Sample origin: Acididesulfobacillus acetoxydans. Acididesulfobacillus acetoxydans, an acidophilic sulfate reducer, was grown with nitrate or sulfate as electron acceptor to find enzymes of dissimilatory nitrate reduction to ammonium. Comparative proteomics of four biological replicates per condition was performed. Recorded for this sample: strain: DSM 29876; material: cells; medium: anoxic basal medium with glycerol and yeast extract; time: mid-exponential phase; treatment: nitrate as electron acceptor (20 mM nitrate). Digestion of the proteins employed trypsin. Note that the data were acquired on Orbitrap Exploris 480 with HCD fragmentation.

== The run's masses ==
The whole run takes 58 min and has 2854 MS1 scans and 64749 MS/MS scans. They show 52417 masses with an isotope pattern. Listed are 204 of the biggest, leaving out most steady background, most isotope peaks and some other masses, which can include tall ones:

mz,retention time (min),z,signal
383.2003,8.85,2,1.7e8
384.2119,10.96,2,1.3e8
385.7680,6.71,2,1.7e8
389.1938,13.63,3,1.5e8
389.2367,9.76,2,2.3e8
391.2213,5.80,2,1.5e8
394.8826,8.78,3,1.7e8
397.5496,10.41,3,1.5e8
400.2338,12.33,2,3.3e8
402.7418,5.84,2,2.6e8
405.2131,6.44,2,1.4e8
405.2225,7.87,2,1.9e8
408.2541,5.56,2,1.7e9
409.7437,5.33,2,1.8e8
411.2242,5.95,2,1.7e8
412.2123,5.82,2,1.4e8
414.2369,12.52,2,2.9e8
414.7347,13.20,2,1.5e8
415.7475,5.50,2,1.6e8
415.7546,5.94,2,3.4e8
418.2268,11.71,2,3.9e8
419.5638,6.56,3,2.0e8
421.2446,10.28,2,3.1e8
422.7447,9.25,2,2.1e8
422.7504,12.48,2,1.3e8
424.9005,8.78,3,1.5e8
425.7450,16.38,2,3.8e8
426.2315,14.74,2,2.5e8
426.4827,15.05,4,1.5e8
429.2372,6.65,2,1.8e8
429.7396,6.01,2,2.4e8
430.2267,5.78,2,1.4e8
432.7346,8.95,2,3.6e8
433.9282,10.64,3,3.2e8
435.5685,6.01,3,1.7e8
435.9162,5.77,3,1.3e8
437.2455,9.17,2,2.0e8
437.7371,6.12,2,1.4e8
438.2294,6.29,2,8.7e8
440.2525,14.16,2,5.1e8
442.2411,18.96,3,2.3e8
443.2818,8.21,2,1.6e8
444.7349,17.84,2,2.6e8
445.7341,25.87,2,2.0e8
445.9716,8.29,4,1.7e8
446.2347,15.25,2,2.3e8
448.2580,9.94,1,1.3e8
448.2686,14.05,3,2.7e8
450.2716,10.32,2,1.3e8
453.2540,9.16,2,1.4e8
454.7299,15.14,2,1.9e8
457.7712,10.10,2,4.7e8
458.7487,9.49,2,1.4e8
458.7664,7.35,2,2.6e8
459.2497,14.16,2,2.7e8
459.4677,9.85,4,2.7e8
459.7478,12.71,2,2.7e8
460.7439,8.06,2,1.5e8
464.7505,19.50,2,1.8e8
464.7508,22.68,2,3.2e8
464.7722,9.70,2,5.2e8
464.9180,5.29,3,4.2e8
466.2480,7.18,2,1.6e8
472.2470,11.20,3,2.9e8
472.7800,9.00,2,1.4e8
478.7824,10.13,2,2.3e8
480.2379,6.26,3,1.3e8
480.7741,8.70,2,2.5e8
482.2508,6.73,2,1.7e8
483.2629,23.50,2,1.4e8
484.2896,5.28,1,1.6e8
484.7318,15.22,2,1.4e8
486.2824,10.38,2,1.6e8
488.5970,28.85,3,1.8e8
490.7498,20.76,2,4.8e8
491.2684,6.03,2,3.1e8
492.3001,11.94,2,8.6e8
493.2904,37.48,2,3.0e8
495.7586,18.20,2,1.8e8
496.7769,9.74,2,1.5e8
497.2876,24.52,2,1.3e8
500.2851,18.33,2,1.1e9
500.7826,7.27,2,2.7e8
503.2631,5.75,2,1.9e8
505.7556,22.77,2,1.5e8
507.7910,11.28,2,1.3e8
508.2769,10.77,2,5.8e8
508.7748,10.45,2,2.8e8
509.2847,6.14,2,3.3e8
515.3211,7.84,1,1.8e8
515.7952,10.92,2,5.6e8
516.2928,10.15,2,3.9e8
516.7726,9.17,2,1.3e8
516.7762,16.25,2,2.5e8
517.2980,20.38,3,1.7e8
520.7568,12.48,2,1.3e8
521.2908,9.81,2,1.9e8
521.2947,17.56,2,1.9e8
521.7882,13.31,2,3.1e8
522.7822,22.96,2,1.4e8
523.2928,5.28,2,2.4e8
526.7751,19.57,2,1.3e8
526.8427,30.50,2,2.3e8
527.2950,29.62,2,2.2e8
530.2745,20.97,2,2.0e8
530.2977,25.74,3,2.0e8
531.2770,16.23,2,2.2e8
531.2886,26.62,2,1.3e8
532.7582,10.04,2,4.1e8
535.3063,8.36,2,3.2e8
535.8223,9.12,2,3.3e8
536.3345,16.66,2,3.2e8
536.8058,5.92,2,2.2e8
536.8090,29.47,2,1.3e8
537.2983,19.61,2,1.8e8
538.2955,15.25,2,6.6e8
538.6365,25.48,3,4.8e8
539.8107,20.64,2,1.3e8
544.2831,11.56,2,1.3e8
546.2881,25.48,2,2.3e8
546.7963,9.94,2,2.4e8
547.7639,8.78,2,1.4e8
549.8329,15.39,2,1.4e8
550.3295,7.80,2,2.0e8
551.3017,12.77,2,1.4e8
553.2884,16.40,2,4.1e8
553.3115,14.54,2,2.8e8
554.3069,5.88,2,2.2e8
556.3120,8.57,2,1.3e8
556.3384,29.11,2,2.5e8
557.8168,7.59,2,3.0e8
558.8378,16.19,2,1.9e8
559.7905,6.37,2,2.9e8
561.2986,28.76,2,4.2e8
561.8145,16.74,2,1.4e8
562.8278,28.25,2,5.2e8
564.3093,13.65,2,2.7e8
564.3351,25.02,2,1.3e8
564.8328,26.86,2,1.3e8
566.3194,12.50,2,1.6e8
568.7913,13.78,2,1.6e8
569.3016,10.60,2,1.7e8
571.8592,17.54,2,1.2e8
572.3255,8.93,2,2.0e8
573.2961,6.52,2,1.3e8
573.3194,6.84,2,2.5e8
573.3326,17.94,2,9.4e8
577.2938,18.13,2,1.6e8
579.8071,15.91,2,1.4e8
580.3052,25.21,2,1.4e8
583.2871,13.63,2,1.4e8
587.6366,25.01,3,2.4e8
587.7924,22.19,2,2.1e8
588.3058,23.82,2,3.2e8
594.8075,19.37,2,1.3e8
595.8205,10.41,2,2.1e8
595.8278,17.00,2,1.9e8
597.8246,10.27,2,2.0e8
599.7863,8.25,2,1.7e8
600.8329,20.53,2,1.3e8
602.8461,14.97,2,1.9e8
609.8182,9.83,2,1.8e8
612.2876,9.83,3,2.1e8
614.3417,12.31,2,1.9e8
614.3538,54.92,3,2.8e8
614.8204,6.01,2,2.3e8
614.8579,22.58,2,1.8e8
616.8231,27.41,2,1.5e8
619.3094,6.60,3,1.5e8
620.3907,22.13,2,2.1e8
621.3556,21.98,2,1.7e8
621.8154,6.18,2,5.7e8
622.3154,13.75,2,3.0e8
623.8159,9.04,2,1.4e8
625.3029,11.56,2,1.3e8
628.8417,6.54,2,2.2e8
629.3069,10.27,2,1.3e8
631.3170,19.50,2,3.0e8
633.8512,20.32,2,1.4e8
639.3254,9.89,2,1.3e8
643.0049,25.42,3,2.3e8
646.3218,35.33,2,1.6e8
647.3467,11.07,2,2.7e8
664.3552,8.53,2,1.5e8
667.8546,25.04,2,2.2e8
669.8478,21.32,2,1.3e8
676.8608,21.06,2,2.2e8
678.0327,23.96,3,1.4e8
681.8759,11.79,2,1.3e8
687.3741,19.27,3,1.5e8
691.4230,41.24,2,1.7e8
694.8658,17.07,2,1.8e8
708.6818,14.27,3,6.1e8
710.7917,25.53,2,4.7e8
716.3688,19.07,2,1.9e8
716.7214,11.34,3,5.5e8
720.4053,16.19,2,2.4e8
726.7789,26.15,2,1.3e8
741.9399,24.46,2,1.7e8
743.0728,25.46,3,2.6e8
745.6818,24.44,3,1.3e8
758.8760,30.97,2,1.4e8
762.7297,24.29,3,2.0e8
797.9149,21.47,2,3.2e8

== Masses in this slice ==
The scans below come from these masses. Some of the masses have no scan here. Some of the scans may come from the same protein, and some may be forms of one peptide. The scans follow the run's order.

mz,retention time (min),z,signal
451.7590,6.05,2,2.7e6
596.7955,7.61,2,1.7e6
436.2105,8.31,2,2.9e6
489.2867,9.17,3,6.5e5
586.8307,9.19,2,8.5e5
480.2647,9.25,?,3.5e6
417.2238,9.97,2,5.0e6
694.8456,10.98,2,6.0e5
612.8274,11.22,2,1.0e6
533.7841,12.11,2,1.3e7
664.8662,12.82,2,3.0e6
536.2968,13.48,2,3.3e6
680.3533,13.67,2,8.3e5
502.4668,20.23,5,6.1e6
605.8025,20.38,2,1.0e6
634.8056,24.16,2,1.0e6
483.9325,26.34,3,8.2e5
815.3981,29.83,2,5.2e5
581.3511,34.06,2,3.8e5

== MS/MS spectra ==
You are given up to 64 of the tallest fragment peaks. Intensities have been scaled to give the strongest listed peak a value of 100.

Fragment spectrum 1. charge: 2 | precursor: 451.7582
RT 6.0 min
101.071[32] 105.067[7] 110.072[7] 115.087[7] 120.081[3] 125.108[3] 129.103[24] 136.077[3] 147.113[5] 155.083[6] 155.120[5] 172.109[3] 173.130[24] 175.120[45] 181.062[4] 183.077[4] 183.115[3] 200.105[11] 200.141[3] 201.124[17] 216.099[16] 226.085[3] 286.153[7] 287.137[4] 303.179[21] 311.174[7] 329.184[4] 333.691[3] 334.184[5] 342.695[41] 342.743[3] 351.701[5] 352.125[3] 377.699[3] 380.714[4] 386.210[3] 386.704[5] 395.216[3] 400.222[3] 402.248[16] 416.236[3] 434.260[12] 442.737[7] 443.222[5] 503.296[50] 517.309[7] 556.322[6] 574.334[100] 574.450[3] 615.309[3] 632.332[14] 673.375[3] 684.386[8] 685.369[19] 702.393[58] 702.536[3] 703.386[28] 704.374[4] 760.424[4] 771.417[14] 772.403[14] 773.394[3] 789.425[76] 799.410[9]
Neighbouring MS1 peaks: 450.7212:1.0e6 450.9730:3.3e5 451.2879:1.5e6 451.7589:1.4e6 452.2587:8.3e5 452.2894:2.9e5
Best candidate: LSQATVQR, probability 0.99
Protein: Periplasmic binding protein domain (DEACI_2058, A0A8S0WFV9)
Peak assignments: 101.071 is immonium Q | 172.109 is int. QA-CO | 173.130 is a2 | 175.120 is y1 | 183.115 is b2-H2O | 200.105 is int. QA | 201.124 is b2 | 216.099 is int. SQ | 286.153 is y2-NH3 | 287.137 is int. SQA | 303.179 is y2 | 311.174 is b3-H2O | 329.184 is b3 | 342.695 is y6-H2O++ | 351.701 is y6++ | 386.210 is y7-H2O++ | 386.704 is y7-NH3++ | 395.216 is y7++ | 400.222 is b4 | 402.248 is y3 | 503.296 is y4 | 556.322 is y5-H2O | 574.334 is y5 | 684.386 is y6-H2O | 685.369 is y6-NH3 | 702.393 is y6 | 771.417 is y7-H2O | 772.403 is y7-NH3 | 789.425 is y7

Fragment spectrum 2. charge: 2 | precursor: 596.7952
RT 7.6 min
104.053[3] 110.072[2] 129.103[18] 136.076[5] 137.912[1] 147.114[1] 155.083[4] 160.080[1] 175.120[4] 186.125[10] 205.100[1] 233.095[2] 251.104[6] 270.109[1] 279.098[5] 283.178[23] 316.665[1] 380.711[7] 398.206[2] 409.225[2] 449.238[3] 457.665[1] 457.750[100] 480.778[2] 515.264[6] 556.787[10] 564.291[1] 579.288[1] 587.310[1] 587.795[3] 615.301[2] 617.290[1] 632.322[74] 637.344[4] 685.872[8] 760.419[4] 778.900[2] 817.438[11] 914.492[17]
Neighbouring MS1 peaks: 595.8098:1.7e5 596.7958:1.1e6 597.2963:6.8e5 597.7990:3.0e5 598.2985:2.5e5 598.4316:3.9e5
Best candidate: YDPGKPTMQR, probability 0.99
Protein: Bacterial capsule synthesis protein PGA_cap YfkN (DEACI_0585, A0A8S0WNU7)
Peak assignments: 104.053 is immonium M | 136.076 is immonium Y | 155.083 is int. PG | 175.120 is y1 | 186.125 is int. GK | 205.100 is int. TM-CO | 233.095 is int. TM | 251.104 is a2 | 270.109 is int. DPG | 279.098 is b2 | 283.178 is int. PGK | 316.665 is y5++ | 380.711 is y6++ | 398.206 is int. DPGK | 409.225 is y7++ | 449.238 is y8-NH3++ | 457.750 is y8++ | 515.264 is y9++ | 587.795 is prec-H2O++ | 615.301 is y5-NH3 | 632.322 is y5 | 760.419 is y6 | 817.438 is y7 | 914.492 is y8

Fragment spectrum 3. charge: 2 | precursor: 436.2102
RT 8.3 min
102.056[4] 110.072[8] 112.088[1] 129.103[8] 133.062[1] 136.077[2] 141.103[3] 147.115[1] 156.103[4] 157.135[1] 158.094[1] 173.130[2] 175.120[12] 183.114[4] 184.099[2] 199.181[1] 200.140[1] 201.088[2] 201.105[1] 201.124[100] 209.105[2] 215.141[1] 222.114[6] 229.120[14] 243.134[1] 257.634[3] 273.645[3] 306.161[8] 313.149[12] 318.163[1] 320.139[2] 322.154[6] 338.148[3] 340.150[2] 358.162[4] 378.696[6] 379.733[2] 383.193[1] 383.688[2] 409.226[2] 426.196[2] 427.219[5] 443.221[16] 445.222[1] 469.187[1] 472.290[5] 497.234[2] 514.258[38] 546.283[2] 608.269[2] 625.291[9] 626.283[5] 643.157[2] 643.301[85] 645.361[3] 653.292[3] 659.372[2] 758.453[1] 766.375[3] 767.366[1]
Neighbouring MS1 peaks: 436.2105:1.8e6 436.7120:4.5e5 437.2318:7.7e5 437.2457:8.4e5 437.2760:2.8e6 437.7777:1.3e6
Best candidate: DIEAHMR, probability 0.99
Protein: Mutator family transposase (DEACI_1235, A0A8S0WF14)
Peak assignments: 102.056 is immonium E | 110.072 is immonium H | 112.088 is immonium R-NH3 | 158.094 is y1-NH3 | 175.120 is y1 | 201.088 is int. EA | 201.124 is a2 | 209.105 is int. AH | 215.141 is int. IE-CO | 229.120 is b2 | 243.134 is int. IE | 257.634 is y4++ | 306.161 is y2 | 313.149 is y5-H2O++ | 320.139 is int. EAH-H2O | 322.154 is y5++ | 338.148 is int. EAH | 340.150 is b3-H2O | 358.162 is b3 | 378.696 is y6++ | 426.196 is y3-NH3 | 443.221 is y3 | 469.187 is int. EAHM | 497.234 is y4-NH3 | 514.258 is y4 | 625.291 is y5-H2O | 643.301 is y5

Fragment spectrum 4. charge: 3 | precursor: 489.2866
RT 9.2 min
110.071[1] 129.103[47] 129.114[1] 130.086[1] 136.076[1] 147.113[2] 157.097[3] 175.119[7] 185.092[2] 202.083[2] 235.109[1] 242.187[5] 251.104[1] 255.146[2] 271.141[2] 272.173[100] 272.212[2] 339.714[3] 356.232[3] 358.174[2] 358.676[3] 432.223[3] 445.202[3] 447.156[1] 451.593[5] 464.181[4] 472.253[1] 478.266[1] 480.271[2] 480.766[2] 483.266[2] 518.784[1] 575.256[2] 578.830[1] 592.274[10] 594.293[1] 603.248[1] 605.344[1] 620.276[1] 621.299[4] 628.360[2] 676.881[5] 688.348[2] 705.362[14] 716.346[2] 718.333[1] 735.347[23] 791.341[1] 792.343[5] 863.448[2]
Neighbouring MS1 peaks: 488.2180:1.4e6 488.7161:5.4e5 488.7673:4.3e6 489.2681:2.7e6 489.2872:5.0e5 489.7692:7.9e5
Best candidate: IPVDERAEKPALK, probability 0.75; else other, probability 0.25
Protein: Glycosyl transferase, family 1 (DEACI_0194, A0A8S0W1M8), if the peptide is right
Peak assignments: 129.103 is y1-H2O | 129.114 is immonium R | 130.086 is y1-NH3 | 147.113 is y1 | 451.593 is y12+++ | 578.830 is y10++ | 628.360 is y11++ | 676.881 is y12++
Probable co-eluting peptide: IKNSFDPR, 2+, precursor 488.77. Ions: 175.119 is y1 | 242.187 is b2 | 272.173 is y2 | 356.232 is b3 | 621.299 is y5 | 705.362 is b6 | 735.347 is y6

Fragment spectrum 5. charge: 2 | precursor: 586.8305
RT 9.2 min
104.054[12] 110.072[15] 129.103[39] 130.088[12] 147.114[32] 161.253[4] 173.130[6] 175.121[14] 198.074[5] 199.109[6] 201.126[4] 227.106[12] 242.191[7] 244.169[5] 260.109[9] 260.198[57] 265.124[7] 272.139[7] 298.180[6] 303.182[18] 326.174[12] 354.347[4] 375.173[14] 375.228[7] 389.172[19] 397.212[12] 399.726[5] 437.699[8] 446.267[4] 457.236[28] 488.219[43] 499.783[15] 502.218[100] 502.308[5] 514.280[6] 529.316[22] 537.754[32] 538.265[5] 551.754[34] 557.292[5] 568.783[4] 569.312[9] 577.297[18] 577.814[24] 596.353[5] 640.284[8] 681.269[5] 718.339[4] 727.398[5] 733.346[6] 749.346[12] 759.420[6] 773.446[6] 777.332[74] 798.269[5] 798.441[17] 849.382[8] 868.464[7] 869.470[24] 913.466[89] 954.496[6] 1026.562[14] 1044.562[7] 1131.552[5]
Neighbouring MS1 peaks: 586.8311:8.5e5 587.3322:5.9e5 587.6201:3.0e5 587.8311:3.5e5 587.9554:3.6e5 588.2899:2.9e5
Best candidate: DRKPVMADLK, probability 0.99
Protein: Mutator family transposase (DEACI_1235, A0A8S0WF14)
Peak assignments: 104.054 is immonium M | 129.103 is y1-H2O | 130.088 is y1-NH3 | 147.114 is y1 | 242.191 is y2-H2O | 260.198 is y2 | 272.139 is b2 | 375.228 is y3 | 399.726 is b7++ | 446.267 is y4 | 457.236 is b8++ | 529.316 is y9++ | 577.297 is y5 | 577.814 is prec-H2O++ | 596.353 is b5 | 727.398 is b6 | 798.441 is b7 | 913.466 is b8 | 1026.562 is b9

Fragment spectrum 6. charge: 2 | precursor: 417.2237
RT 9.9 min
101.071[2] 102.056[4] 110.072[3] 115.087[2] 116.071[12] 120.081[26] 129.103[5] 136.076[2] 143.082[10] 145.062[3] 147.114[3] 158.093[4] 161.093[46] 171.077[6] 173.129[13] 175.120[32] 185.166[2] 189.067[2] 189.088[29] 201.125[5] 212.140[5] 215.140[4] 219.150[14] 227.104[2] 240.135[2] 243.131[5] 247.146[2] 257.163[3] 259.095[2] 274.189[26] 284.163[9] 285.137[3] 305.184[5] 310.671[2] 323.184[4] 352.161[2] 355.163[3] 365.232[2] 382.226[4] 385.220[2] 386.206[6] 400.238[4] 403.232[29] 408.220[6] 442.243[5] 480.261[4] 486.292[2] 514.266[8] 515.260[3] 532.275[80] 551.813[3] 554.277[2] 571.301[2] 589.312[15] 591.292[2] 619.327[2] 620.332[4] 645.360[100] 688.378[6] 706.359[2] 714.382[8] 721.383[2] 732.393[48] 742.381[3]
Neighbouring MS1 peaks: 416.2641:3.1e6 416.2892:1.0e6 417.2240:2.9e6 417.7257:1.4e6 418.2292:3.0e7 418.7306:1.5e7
Best candidate: TSLEEVR, probability 0.99
Protein: Glycosyl transferase, family 1 (DEACI_0194, A0A8S0W1M8)
Peak assignments: 102.056 is immonium E | 158.093 is y1-NH3 | 161.093 is a2 | 171.077 is b2-H2O | 173.129 is int. SL-CO | 175.120 is y1 | 189.088 is b2 | 201.125 is int. SL | 257.163 is y2-NH3 | 259.095 is int. EE | 274.189 is y2 | 284.163 is b3-H2O | 323.184 is y5++ | 385.220 is y3-H2O | 386.206 is y3-NH3 | 403.232 is y3 | 408.220 is prec-H2O++ | 514.266 is y4-H2O | 532.275 is y4 | 645.360 is y5 | 714.382 is y6-H2O | 732.393 is y6

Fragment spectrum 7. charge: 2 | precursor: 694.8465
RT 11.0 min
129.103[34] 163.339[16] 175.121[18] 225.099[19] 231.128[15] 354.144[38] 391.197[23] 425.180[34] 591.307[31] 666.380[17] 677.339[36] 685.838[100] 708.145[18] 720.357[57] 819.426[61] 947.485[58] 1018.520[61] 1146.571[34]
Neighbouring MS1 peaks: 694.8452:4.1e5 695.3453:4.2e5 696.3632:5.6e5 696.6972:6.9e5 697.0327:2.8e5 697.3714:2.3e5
Best candidate: QNQAQVESLSER, probability 0.99
Protein: Stage 0 sporulation protein A homolog (DEACI_0567, A0A8S0XBP4)
Peak assignments: 175.121 is y1 | 225.099 is b2-H2O | 354.144 is b3-NH3 | 391.197 is y3 | 425.180 is b4-NH3 | 591.307 is y5 | 685.838 is prec-H2O++ | 720.357 is y6 | 819.426 is y7 | 947.485 is y8 | 1018.520 is y9 | 1146.571 is y10

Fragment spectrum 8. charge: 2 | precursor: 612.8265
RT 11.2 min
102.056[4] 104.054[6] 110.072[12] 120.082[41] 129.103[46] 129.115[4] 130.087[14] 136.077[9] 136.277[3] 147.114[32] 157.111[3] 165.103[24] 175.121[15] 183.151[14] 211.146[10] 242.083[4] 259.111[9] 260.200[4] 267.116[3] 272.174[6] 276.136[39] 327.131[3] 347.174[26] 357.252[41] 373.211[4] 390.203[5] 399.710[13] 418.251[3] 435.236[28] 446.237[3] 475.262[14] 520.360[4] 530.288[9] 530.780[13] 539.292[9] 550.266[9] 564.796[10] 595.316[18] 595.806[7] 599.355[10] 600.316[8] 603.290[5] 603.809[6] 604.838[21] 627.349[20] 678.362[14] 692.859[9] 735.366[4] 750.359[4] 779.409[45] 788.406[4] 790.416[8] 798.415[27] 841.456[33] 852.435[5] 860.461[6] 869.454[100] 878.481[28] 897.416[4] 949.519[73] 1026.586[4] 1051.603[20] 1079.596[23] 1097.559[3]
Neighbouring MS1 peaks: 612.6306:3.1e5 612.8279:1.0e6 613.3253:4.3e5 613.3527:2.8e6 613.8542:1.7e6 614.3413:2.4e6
Best candidate: FQAVTKDYPR, probability 0.99
Protein: protein-tyrosine-phosphatase (DEACI_2071, A0A8S0Y0I0)
Peak assignments: 120.082 is immonium F | 129.115 is immonium R | 136.077 is immonium Y | 157.111 is y1-H2O | 175.121 is y1 | 259.111 is b2-NH3 | 272.174 is y2 | 276.136 is b2 | 347.174 is b3 | 418.251 is a4 | 435.236 is y3 | 446.237 is b4 | 475.262 is y8++ | 530.288 is y9-H2O++ | 530.780 is y9-NH3++ | 539.292 is y9++ | 550.266 is y4 | 678.362 is y5 | 779.409 is y6 | 790.416 is b7 | 860.461 is y7-H2O | 878.481 is y7 | 949.519 is y8
Probable co-eluting peptide: RILEDNGAPIK, 2+, precursor 613.35. Ions: 147.114 is y1 | 260.200 is y2 | 357.252 is y3 | 599.355 is y6 | 627.349 is b5 | 798.415 is b7 | 869.454 is b8 | 1079.596 is b10

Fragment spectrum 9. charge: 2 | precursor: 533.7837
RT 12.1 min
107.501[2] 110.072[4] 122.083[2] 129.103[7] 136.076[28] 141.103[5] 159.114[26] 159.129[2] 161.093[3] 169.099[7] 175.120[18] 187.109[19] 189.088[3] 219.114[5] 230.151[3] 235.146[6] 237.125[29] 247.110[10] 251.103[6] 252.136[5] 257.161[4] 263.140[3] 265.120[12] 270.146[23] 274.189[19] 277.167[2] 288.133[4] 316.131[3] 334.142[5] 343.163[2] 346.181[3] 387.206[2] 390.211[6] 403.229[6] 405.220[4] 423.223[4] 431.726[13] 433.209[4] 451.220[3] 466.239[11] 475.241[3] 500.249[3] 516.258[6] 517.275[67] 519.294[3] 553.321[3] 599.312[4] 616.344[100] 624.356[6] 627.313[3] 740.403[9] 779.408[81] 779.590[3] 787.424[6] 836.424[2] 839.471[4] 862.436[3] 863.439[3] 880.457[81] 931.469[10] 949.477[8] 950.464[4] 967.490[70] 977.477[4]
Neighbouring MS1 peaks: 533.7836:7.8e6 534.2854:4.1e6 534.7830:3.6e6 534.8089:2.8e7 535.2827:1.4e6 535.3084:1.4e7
Best candidate: VSTYVNEVR, probability 0.99
Protein: Bacterial capsule synthesis protein PGA_cap YfkN (DEACI_0585, A0A8S0WNU7)
Peak assignments: 136.076 is immonium Y | 159.114 is a2 | 161.093 is int. ST-CO | 169.099 is b2-H2O | 175.120 is y1 | 187.109 is b2 | 189.088 is int. ST | 235.146 is int. YV-CO | 237.125 is int. TY-CO | 247.110 is int. TY-H2O | 257.161 is y2-NH3 | 263.140 is int. YV | 265.120 is int. TY | 270.146 is b3-H2O | 274.189 is y2 | 343.163 is int. VNE | 390.211 is y6++ | 403.229 is y3 | 423.223 is a4 | 431.726 is y7-H2O++ | 433.209 is b4-H2O | 451.220 is b4 | 475.241 is y8-H2O++ | 500.249 is y4-NH3 | 517.275 is y4 | 599.312 is y5-NH3 | 616.344 is y5 | 779.408 is y6 | 880.457 is y7 | 949.477 is y8-H2O | 950.464 is y8-NH3 | 967.490 is y8

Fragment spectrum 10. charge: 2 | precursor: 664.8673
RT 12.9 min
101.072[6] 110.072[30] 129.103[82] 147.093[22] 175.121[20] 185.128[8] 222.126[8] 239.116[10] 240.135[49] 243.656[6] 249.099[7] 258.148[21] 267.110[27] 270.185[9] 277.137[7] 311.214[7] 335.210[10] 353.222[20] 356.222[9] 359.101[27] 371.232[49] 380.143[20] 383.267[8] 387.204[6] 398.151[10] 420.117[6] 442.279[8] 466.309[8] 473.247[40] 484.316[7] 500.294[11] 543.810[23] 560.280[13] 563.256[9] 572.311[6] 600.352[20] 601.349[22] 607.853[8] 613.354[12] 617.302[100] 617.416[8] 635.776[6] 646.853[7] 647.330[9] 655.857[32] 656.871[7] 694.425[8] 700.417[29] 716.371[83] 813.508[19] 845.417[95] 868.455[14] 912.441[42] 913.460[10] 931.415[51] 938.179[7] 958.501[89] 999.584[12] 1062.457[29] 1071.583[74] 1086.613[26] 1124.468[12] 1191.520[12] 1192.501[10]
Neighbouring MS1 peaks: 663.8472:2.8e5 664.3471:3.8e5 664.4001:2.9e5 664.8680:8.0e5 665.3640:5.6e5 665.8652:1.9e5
Best candidate: EKLLEVGSPNSR, probability 0.99
Protein: Glycosyl transferase, family 1 (DEACI_0194, A0A8S0W1M8)
Peak assignments: 175.121 is y1 | 240.135 is b2-H2O | 258.148 is b2 | 353.222 is b3-H2O | 356.222 is int. LLE | 371.232 is b3 | 466.309 is b4-H2O | 473.247 is y4 | 484.316 is b4 | 560.280 is y5 | 600.352 is y11++ | 613.354 is b5 | 617.302 is y6 | 655.857 is prec-H2O++ | 694.425 is b6-H2O | 716.371 is y7 | 845.417 is y8 | 958.501 is y9 | 1071.583 is y10

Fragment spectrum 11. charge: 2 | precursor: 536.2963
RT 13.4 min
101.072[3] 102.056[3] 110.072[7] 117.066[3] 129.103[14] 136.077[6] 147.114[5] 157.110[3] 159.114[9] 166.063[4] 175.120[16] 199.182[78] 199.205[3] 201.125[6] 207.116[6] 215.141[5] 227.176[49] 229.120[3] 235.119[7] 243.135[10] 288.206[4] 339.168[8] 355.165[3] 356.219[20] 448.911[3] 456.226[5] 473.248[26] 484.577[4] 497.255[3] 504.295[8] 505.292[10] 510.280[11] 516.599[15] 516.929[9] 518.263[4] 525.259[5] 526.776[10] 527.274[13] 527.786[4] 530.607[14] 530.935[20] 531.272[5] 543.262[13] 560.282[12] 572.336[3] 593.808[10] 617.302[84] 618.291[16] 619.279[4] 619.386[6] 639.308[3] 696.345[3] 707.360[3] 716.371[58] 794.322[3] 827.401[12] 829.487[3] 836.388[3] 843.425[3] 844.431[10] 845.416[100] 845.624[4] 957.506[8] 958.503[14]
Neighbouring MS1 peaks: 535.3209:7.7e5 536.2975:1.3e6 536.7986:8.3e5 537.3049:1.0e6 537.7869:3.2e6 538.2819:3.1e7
Compared with scan 10, the neutral mass is about 257.14 Da lighter. The peaks in common include that scan's y1, y4, y5, y6, y7, y8 and y9. Shifted by that mass: that scan's b4 to 227.176 (b2 here), b5 to 356.219 (b3 here).
Best candidate: LLEVGSPNSR, probability 0.99
Protein: Glycosyl transferase, family 1 (DEACI_0194, A0A8S0W1M8)
Peak assignments: 102.056 is immonium E | 157.110 is y1-H2O | 175.120 is y1 | 199.182 is a2 | 201.125 is int. EV-CO | 215.141 is int. LE-CO | 227.176 is b2 | 229.120 is int. EV | 243.135 is int. LE | 356.219 is b3 | 456.226 is y4-NH3 | 473.248 is y4 | 527.786 is prec-NH3++ | 560.282 is y5 | 617.302 is y6 | 716.371 is y7 | 827.401 is y8-H2O | 845.416 is y8 | 958.503 is y9

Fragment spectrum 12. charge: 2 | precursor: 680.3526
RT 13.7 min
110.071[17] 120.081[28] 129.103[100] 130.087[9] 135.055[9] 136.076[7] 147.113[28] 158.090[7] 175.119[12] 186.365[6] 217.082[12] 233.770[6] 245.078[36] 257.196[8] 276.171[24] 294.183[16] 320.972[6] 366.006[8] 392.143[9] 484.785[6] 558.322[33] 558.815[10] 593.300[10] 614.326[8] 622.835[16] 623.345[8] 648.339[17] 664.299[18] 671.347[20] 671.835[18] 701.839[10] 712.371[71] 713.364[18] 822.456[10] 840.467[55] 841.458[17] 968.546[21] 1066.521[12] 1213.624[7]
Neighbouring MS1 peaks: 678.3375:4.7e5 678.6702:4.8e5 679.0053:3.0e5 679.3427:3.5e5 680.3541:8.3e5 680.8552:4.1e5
Best candidate: DEFKKPYSAFK, probability 0.99
Protein: Periplasmic binding protein domain (DEACI_2058, A0A8S0WFV9)
Peak assignments: 120.081 is immonium F | 129.103 is y1-H2O | 130.087 is y1-NH3 | 136.076 is immonium Y | 147.113 is y1 | 217.082 is a2 | 245.078 is b2 | 257.196 is int. KK | 276.171 is y2-H2O | 294.183 is y2 | 392.143 is b3 | 484.785 is y8++ | 558.322 is y9++ | 614.326 is y10-NH3++ | 622.835 is y10++ | 648.339 is b5 | 671.347 is prec-H2O++ | 671.835 is prec-NH3++ | 712.371 is y6 | 822.456 is y7-H2O | 840.467 is y7 | 968.546 is y8 | 1066.521 is b9

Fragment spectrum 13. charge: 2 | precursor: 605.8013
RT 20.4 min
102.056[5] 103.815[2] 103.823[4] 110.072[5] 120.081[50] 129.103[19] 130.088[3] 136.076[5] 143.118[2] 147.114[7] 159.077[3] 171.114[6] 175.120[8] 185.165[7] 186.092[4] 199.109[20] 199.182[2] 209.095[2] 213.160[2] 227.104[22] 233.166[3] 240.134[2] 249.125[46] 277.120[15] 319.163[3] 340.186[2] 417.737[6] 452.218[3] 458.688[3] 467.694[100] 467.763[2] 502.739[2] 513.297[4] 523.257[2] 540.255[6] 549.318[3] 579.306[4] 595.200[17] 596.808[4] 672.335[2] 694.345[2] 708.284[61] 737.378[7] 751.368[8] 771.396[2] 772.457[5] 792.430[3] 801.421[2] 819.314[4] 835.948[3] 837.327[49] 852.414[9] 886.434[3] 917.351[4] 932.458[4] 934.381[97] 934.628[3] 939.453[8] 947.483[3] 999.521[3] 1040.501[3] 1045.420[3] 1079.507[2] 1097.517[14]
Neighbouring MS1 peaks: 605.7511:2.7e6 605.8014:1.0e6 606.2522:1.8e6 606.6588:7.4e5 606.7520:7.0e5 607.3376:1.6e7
Best candidate: IGTSTGDFLGDK, probability 0.90
Protein: Bacterial capsule synthesis protein PGA_cap YfkN (DEACI_0585, A0A8S0WNU7)
Peak assignments: 120.081 is immonium F | 129.103 is y1-H2O | 130.088 is y1-NH3 | 143.118 is a2 | 147.114 is y1 | 171.114 is b2 | 319.163 is y3 | 540.255 is y11-H2O++ | 694.345 is y6 | 751.368 is y7 | 852.414 is y8 | 939.453 is y9 | 1040.501 is y10 | 1079.507 is y11-H2O | 1097.517 is y11

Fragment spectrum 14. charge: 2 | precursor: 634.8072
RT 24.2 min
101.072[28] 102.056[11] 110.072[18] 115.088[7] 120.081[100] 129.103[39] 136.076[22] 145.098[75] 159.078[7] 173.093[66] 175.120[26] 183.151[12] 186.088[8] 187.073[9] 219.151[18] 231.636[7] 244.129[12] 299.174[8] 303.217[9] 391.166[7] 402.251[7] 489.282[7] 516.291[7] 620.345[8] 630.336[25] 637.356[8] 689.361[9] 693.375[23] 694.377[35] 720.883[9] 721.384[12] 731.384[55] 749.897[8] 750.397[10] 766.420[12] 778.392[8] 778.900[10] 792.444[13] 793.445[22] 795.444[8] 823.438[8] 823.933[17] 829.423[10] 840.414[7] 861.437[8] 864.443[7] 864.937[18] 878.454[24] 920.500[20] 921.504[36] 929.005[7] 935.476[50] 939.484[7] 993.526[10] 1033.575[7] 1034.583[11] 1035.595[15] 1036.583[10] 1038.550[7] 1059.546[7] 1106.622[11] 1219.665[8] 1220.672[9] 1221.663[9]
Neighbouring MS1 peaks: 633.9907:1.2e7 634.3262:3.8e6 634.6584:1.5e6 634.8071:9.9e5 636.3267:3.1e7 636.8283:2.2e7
Best candidate: ADFGFTNNGGLR, probability 0.99
Protein: Bacterial capsule synthesis protein PGA_cap YfkN (DEACI_0585, A0A8S0WNU7)
Peak assignments: 120.081 is immonium F | 159.078 is a2 | 175.120 is y1 | 187.073 is b2 | 391.166 is b4 | 402.251 is y4 | 516.291 is y5 | 630.336 is y6 | 731.384 is y7 | 878.454 is y8 | 935.476 is y9
Probable co-eluting peptide: TAATDGYNAIQVGFGEKR, 3+, precursor 633.32. Ions: 173.093 is b2 | 244.129 is b3 | 303.217 is y2 | 489.282 is y4 | 693.375 is y6 | 792.444 is y7 | 920.500 is y8

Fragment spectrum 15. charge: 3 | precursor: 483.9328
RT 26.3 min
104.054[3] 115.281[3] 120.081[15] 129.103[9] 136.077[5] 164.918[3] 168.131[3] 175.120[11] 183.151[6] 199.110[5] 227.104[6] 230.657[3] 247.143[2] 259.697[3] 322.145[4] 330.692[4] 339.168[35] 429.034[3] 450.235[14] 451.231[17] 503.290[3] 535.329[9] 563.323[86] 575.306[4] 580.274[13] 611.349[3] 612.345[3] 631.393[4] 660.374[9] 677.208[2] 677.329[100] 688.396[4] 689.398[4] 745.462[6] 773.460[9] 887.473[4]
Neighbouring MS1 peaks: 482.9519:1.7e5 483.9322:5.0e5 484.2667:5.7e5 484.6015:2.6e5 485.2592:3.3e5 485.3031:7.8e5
Best candidate: KTGYIPLPEFER, probability 0.99
Protein: Glycosyl transferase, family 1 (DEACI_0194, A0A8S0W1M8)
Peak assignments: 120.081 is immonium F | 136.077 is immonium Y | 175.120 is y1 | 199.110 is int. PE-CO | 227.104 is int. PE | 330.692 is b6++ | 339.168 is y5++ | 450.235 is b4 | 451.231 is y3 | 535.329 is a5 | 563.323 is b5 | 580.274 is y4 | 660.374 is b6 | 677.329 is y5 | 745.462 is a7 | 773.460 is b7 | 887.473 is y7

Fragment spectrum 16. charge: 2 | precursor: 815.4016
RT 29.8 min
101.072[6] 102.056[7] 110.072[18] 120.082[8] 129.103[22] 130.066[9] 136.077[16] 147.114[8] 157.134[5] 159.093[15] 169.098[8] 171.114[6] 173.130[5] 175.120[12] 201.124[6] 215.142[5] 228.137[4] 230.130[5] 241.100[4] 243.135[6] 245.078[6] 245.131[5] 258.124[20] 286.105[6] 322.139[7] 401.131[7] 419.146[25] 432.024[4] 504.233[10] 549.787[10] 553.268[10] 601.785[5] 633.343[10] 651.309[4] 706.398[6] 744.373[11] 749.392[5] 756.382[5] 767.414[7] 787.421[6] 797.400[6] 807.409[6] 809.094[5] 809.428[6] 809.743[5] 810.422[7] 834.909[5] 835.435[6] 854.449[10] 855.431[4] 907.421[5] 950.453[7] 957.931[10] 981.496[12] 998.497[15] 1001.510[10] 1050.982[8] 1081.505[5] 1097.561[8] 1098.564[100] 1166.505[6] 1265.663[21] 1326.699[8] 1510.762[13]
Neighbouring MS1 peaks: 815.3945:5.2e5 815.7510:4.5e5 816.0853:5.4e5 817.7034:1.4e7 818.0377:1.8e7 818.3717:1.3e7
Best candidate: SSEDLPFSTIYSQR, probability 0.99
Protein: GAF domain protein (DEACI_0737, A0A8S0XV84)
Peak assignments: 101.072 is immonium Q | 102.056 is immonium E | 120.082 is immonium F | 136.077 is immonium Y | 175.120 is y1 | 286.105 is b3-H2O | 401.131 is b4-H2O | 419.146 is b4 | 549.787 is y9++ | 553.268 is y4 | 749.392 is y6-H2O | 767.414 is y6 | 854.449 is y7 | 1001.510 is y8 | 1098.564 is y9 | 1326.699 is y11
Probable co-eluting peptide: WAIETGYIGTSPAVYETAQMKK, 3+, precursor 815.41. Ions: 147.114 is y1 | 258.124 is b2 | 706.398 is y6 | 835.435 is y7 | 1265.663 is y11 | 1510.762 is y14

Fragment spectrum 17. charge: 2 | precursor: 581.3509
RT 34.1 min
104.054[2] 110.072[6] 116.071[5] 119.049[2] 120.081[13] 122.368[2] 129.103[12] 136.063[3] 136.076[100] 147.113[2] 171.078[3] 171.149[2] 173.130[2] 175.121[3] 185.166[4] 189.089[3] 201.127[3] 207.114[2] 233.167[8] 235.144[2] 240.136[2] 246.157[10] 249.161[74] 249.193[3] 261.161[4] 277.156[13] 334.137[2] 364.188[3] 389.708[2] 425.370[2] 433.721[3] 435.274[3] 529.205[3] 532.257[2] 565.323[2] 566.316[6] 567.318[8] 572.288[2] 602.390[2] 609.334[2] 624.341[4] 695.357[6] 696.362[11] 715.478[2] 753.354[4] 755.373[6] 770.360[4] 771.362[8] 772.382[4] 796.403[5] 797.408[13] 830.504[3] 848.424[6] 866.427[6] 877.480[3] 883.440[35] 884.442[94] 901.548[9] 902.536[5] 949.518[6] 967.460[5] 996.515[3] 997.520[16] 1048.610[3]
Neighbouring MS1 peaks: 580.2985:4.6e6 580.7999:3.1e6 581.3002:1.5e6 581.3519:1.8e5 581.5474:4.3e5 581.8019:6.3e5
Best candidate: IFADIASIALK, probability 0.90
Protein: GAF domain protein (DEACI_0737, A0A8S0XV84)
Peak assignments: 120.081 is immonium F | 129.103 is y1-H2O | 147.113 is y1 | 233.167 is a2 | 261.161 is b2 | 602.390 is y6 | 715.478 is y7 | 830.504 is y8 | 901.548 is y9 | 1048.610 is y10
Probable co-eluting peptide: YLSTEMFRL, 2+, precursor 580.30. Ions: 277.156 is b2 | 364.188 is b3 | 435.274 is y3 | 566.316 is y4 | 695.357 is y5 | 796.403 is y6 | 883.440 is y7

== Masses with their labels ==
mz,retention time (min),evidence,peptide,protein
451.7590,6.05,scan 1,LSQATVQR,Periplasmic binding protein domain (A0A8S0WFV9)
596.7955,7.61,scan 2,YDPGKPTMQR,Bacterial capsule synthesis protein PGA_cap YfkN (A0A8S0WNU7)
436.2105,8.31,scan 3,DIEAHMR,Mutator family transposase (A0A8S0WF14)
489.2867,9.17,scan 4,IPVDERAEKPALK (uncertain),"Glycosyl transferase, family 1 (A0A8S0W1M8), if the peptide is right"
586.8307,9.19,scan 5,DRKPVMADLK,Mutator family transposase (A0A8S0WF14)
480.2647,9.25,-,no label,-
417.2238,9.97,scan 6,TSLEEVR,"Glycosyl transferase, family 1 (A0A8S0W1M8)"
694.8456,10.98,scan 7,QNQAQVESLSER,Stage 0 sporulation protein A homolog (A0A8S0XBP4)
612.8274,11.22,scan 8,FQAVTKDYPR,protein-tyrosine-phosphatase (A0A8S0Y0I0)
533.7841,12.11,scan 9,VSTYVNEVR,Bacterial capsule synthesis protein PGA_cap YfkN (A0A8S0WNU7)
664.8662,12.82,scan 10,EKLLEVGSPNSR,"Glycosyl transferase, family 1 (A0A8S0W1M8)"
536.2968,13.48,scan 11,LLEVGSPNSR,"Glycosyl transferase, family 1 (A0A8S0W1M8)"
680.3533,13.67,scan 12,DEFKKPYSAFK,Periplasmic binding protein domain (A0A8S0WFV9)
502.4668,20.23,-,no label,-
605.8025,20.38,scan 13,IGTSTGDFLGDK,Bacterial capsule synthesis protein PGA_cap YfkN (A0A8S0WNU7)
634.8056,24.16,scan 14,ADFGFTNNGGLR,Bacterial capsule synthesis protein PGA_cap YfkN (A0A8S0WNU7)
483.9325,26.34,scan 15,KTGYIPLPEFER,"Glycosyl transferase, family 1 (A0A8S0W1M8)"
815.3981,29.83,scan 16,SSEDLPFSTIYSQR,GAF domain protein (A0A8S0XV84)
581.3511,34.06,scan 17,IFADIASIALK,GAF domain protein (A0A8S0XV84)

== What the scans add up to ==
- Scans 1 and 12: 2 peptides of Periplasmic binding protein domain (DEACI_2058, A0A8S0WFV9). These scans cover residues 109-116 and 277-287 of its 350 residues.
- Scans 2, 9, 13 and 14: 4 peptides of Bacterial capsule synthesis protein PGA_cap YfkN (DEACI_0585, A0A8S0WNU7). These scans cover residues 388-399, 456-465, 574-582 and 857-868 of its 1217 residues.
- Scans 3 and 5: 2 peptides of Mutator family transposase (DEACI_1235, A0A8S0WF14). These scans cover residues 120-126 and 270-279 of its 403 residues.
- Scans 6, 10, 11 and 15: 4 peptides of Glycosyl transferase, family 1 (DEACI_0194, A0A8S0W1M8). These scans cover residues 178-189, 204-210 and 276-287 of its 436 residues. Scan 4 may belong here too.
- Scans 16 and 17: 2 peptides of GAF domain protein (DEACI_0737, A0A8S0XV84). These scans cover residues 478-488 and 565-578 of its 938 residues.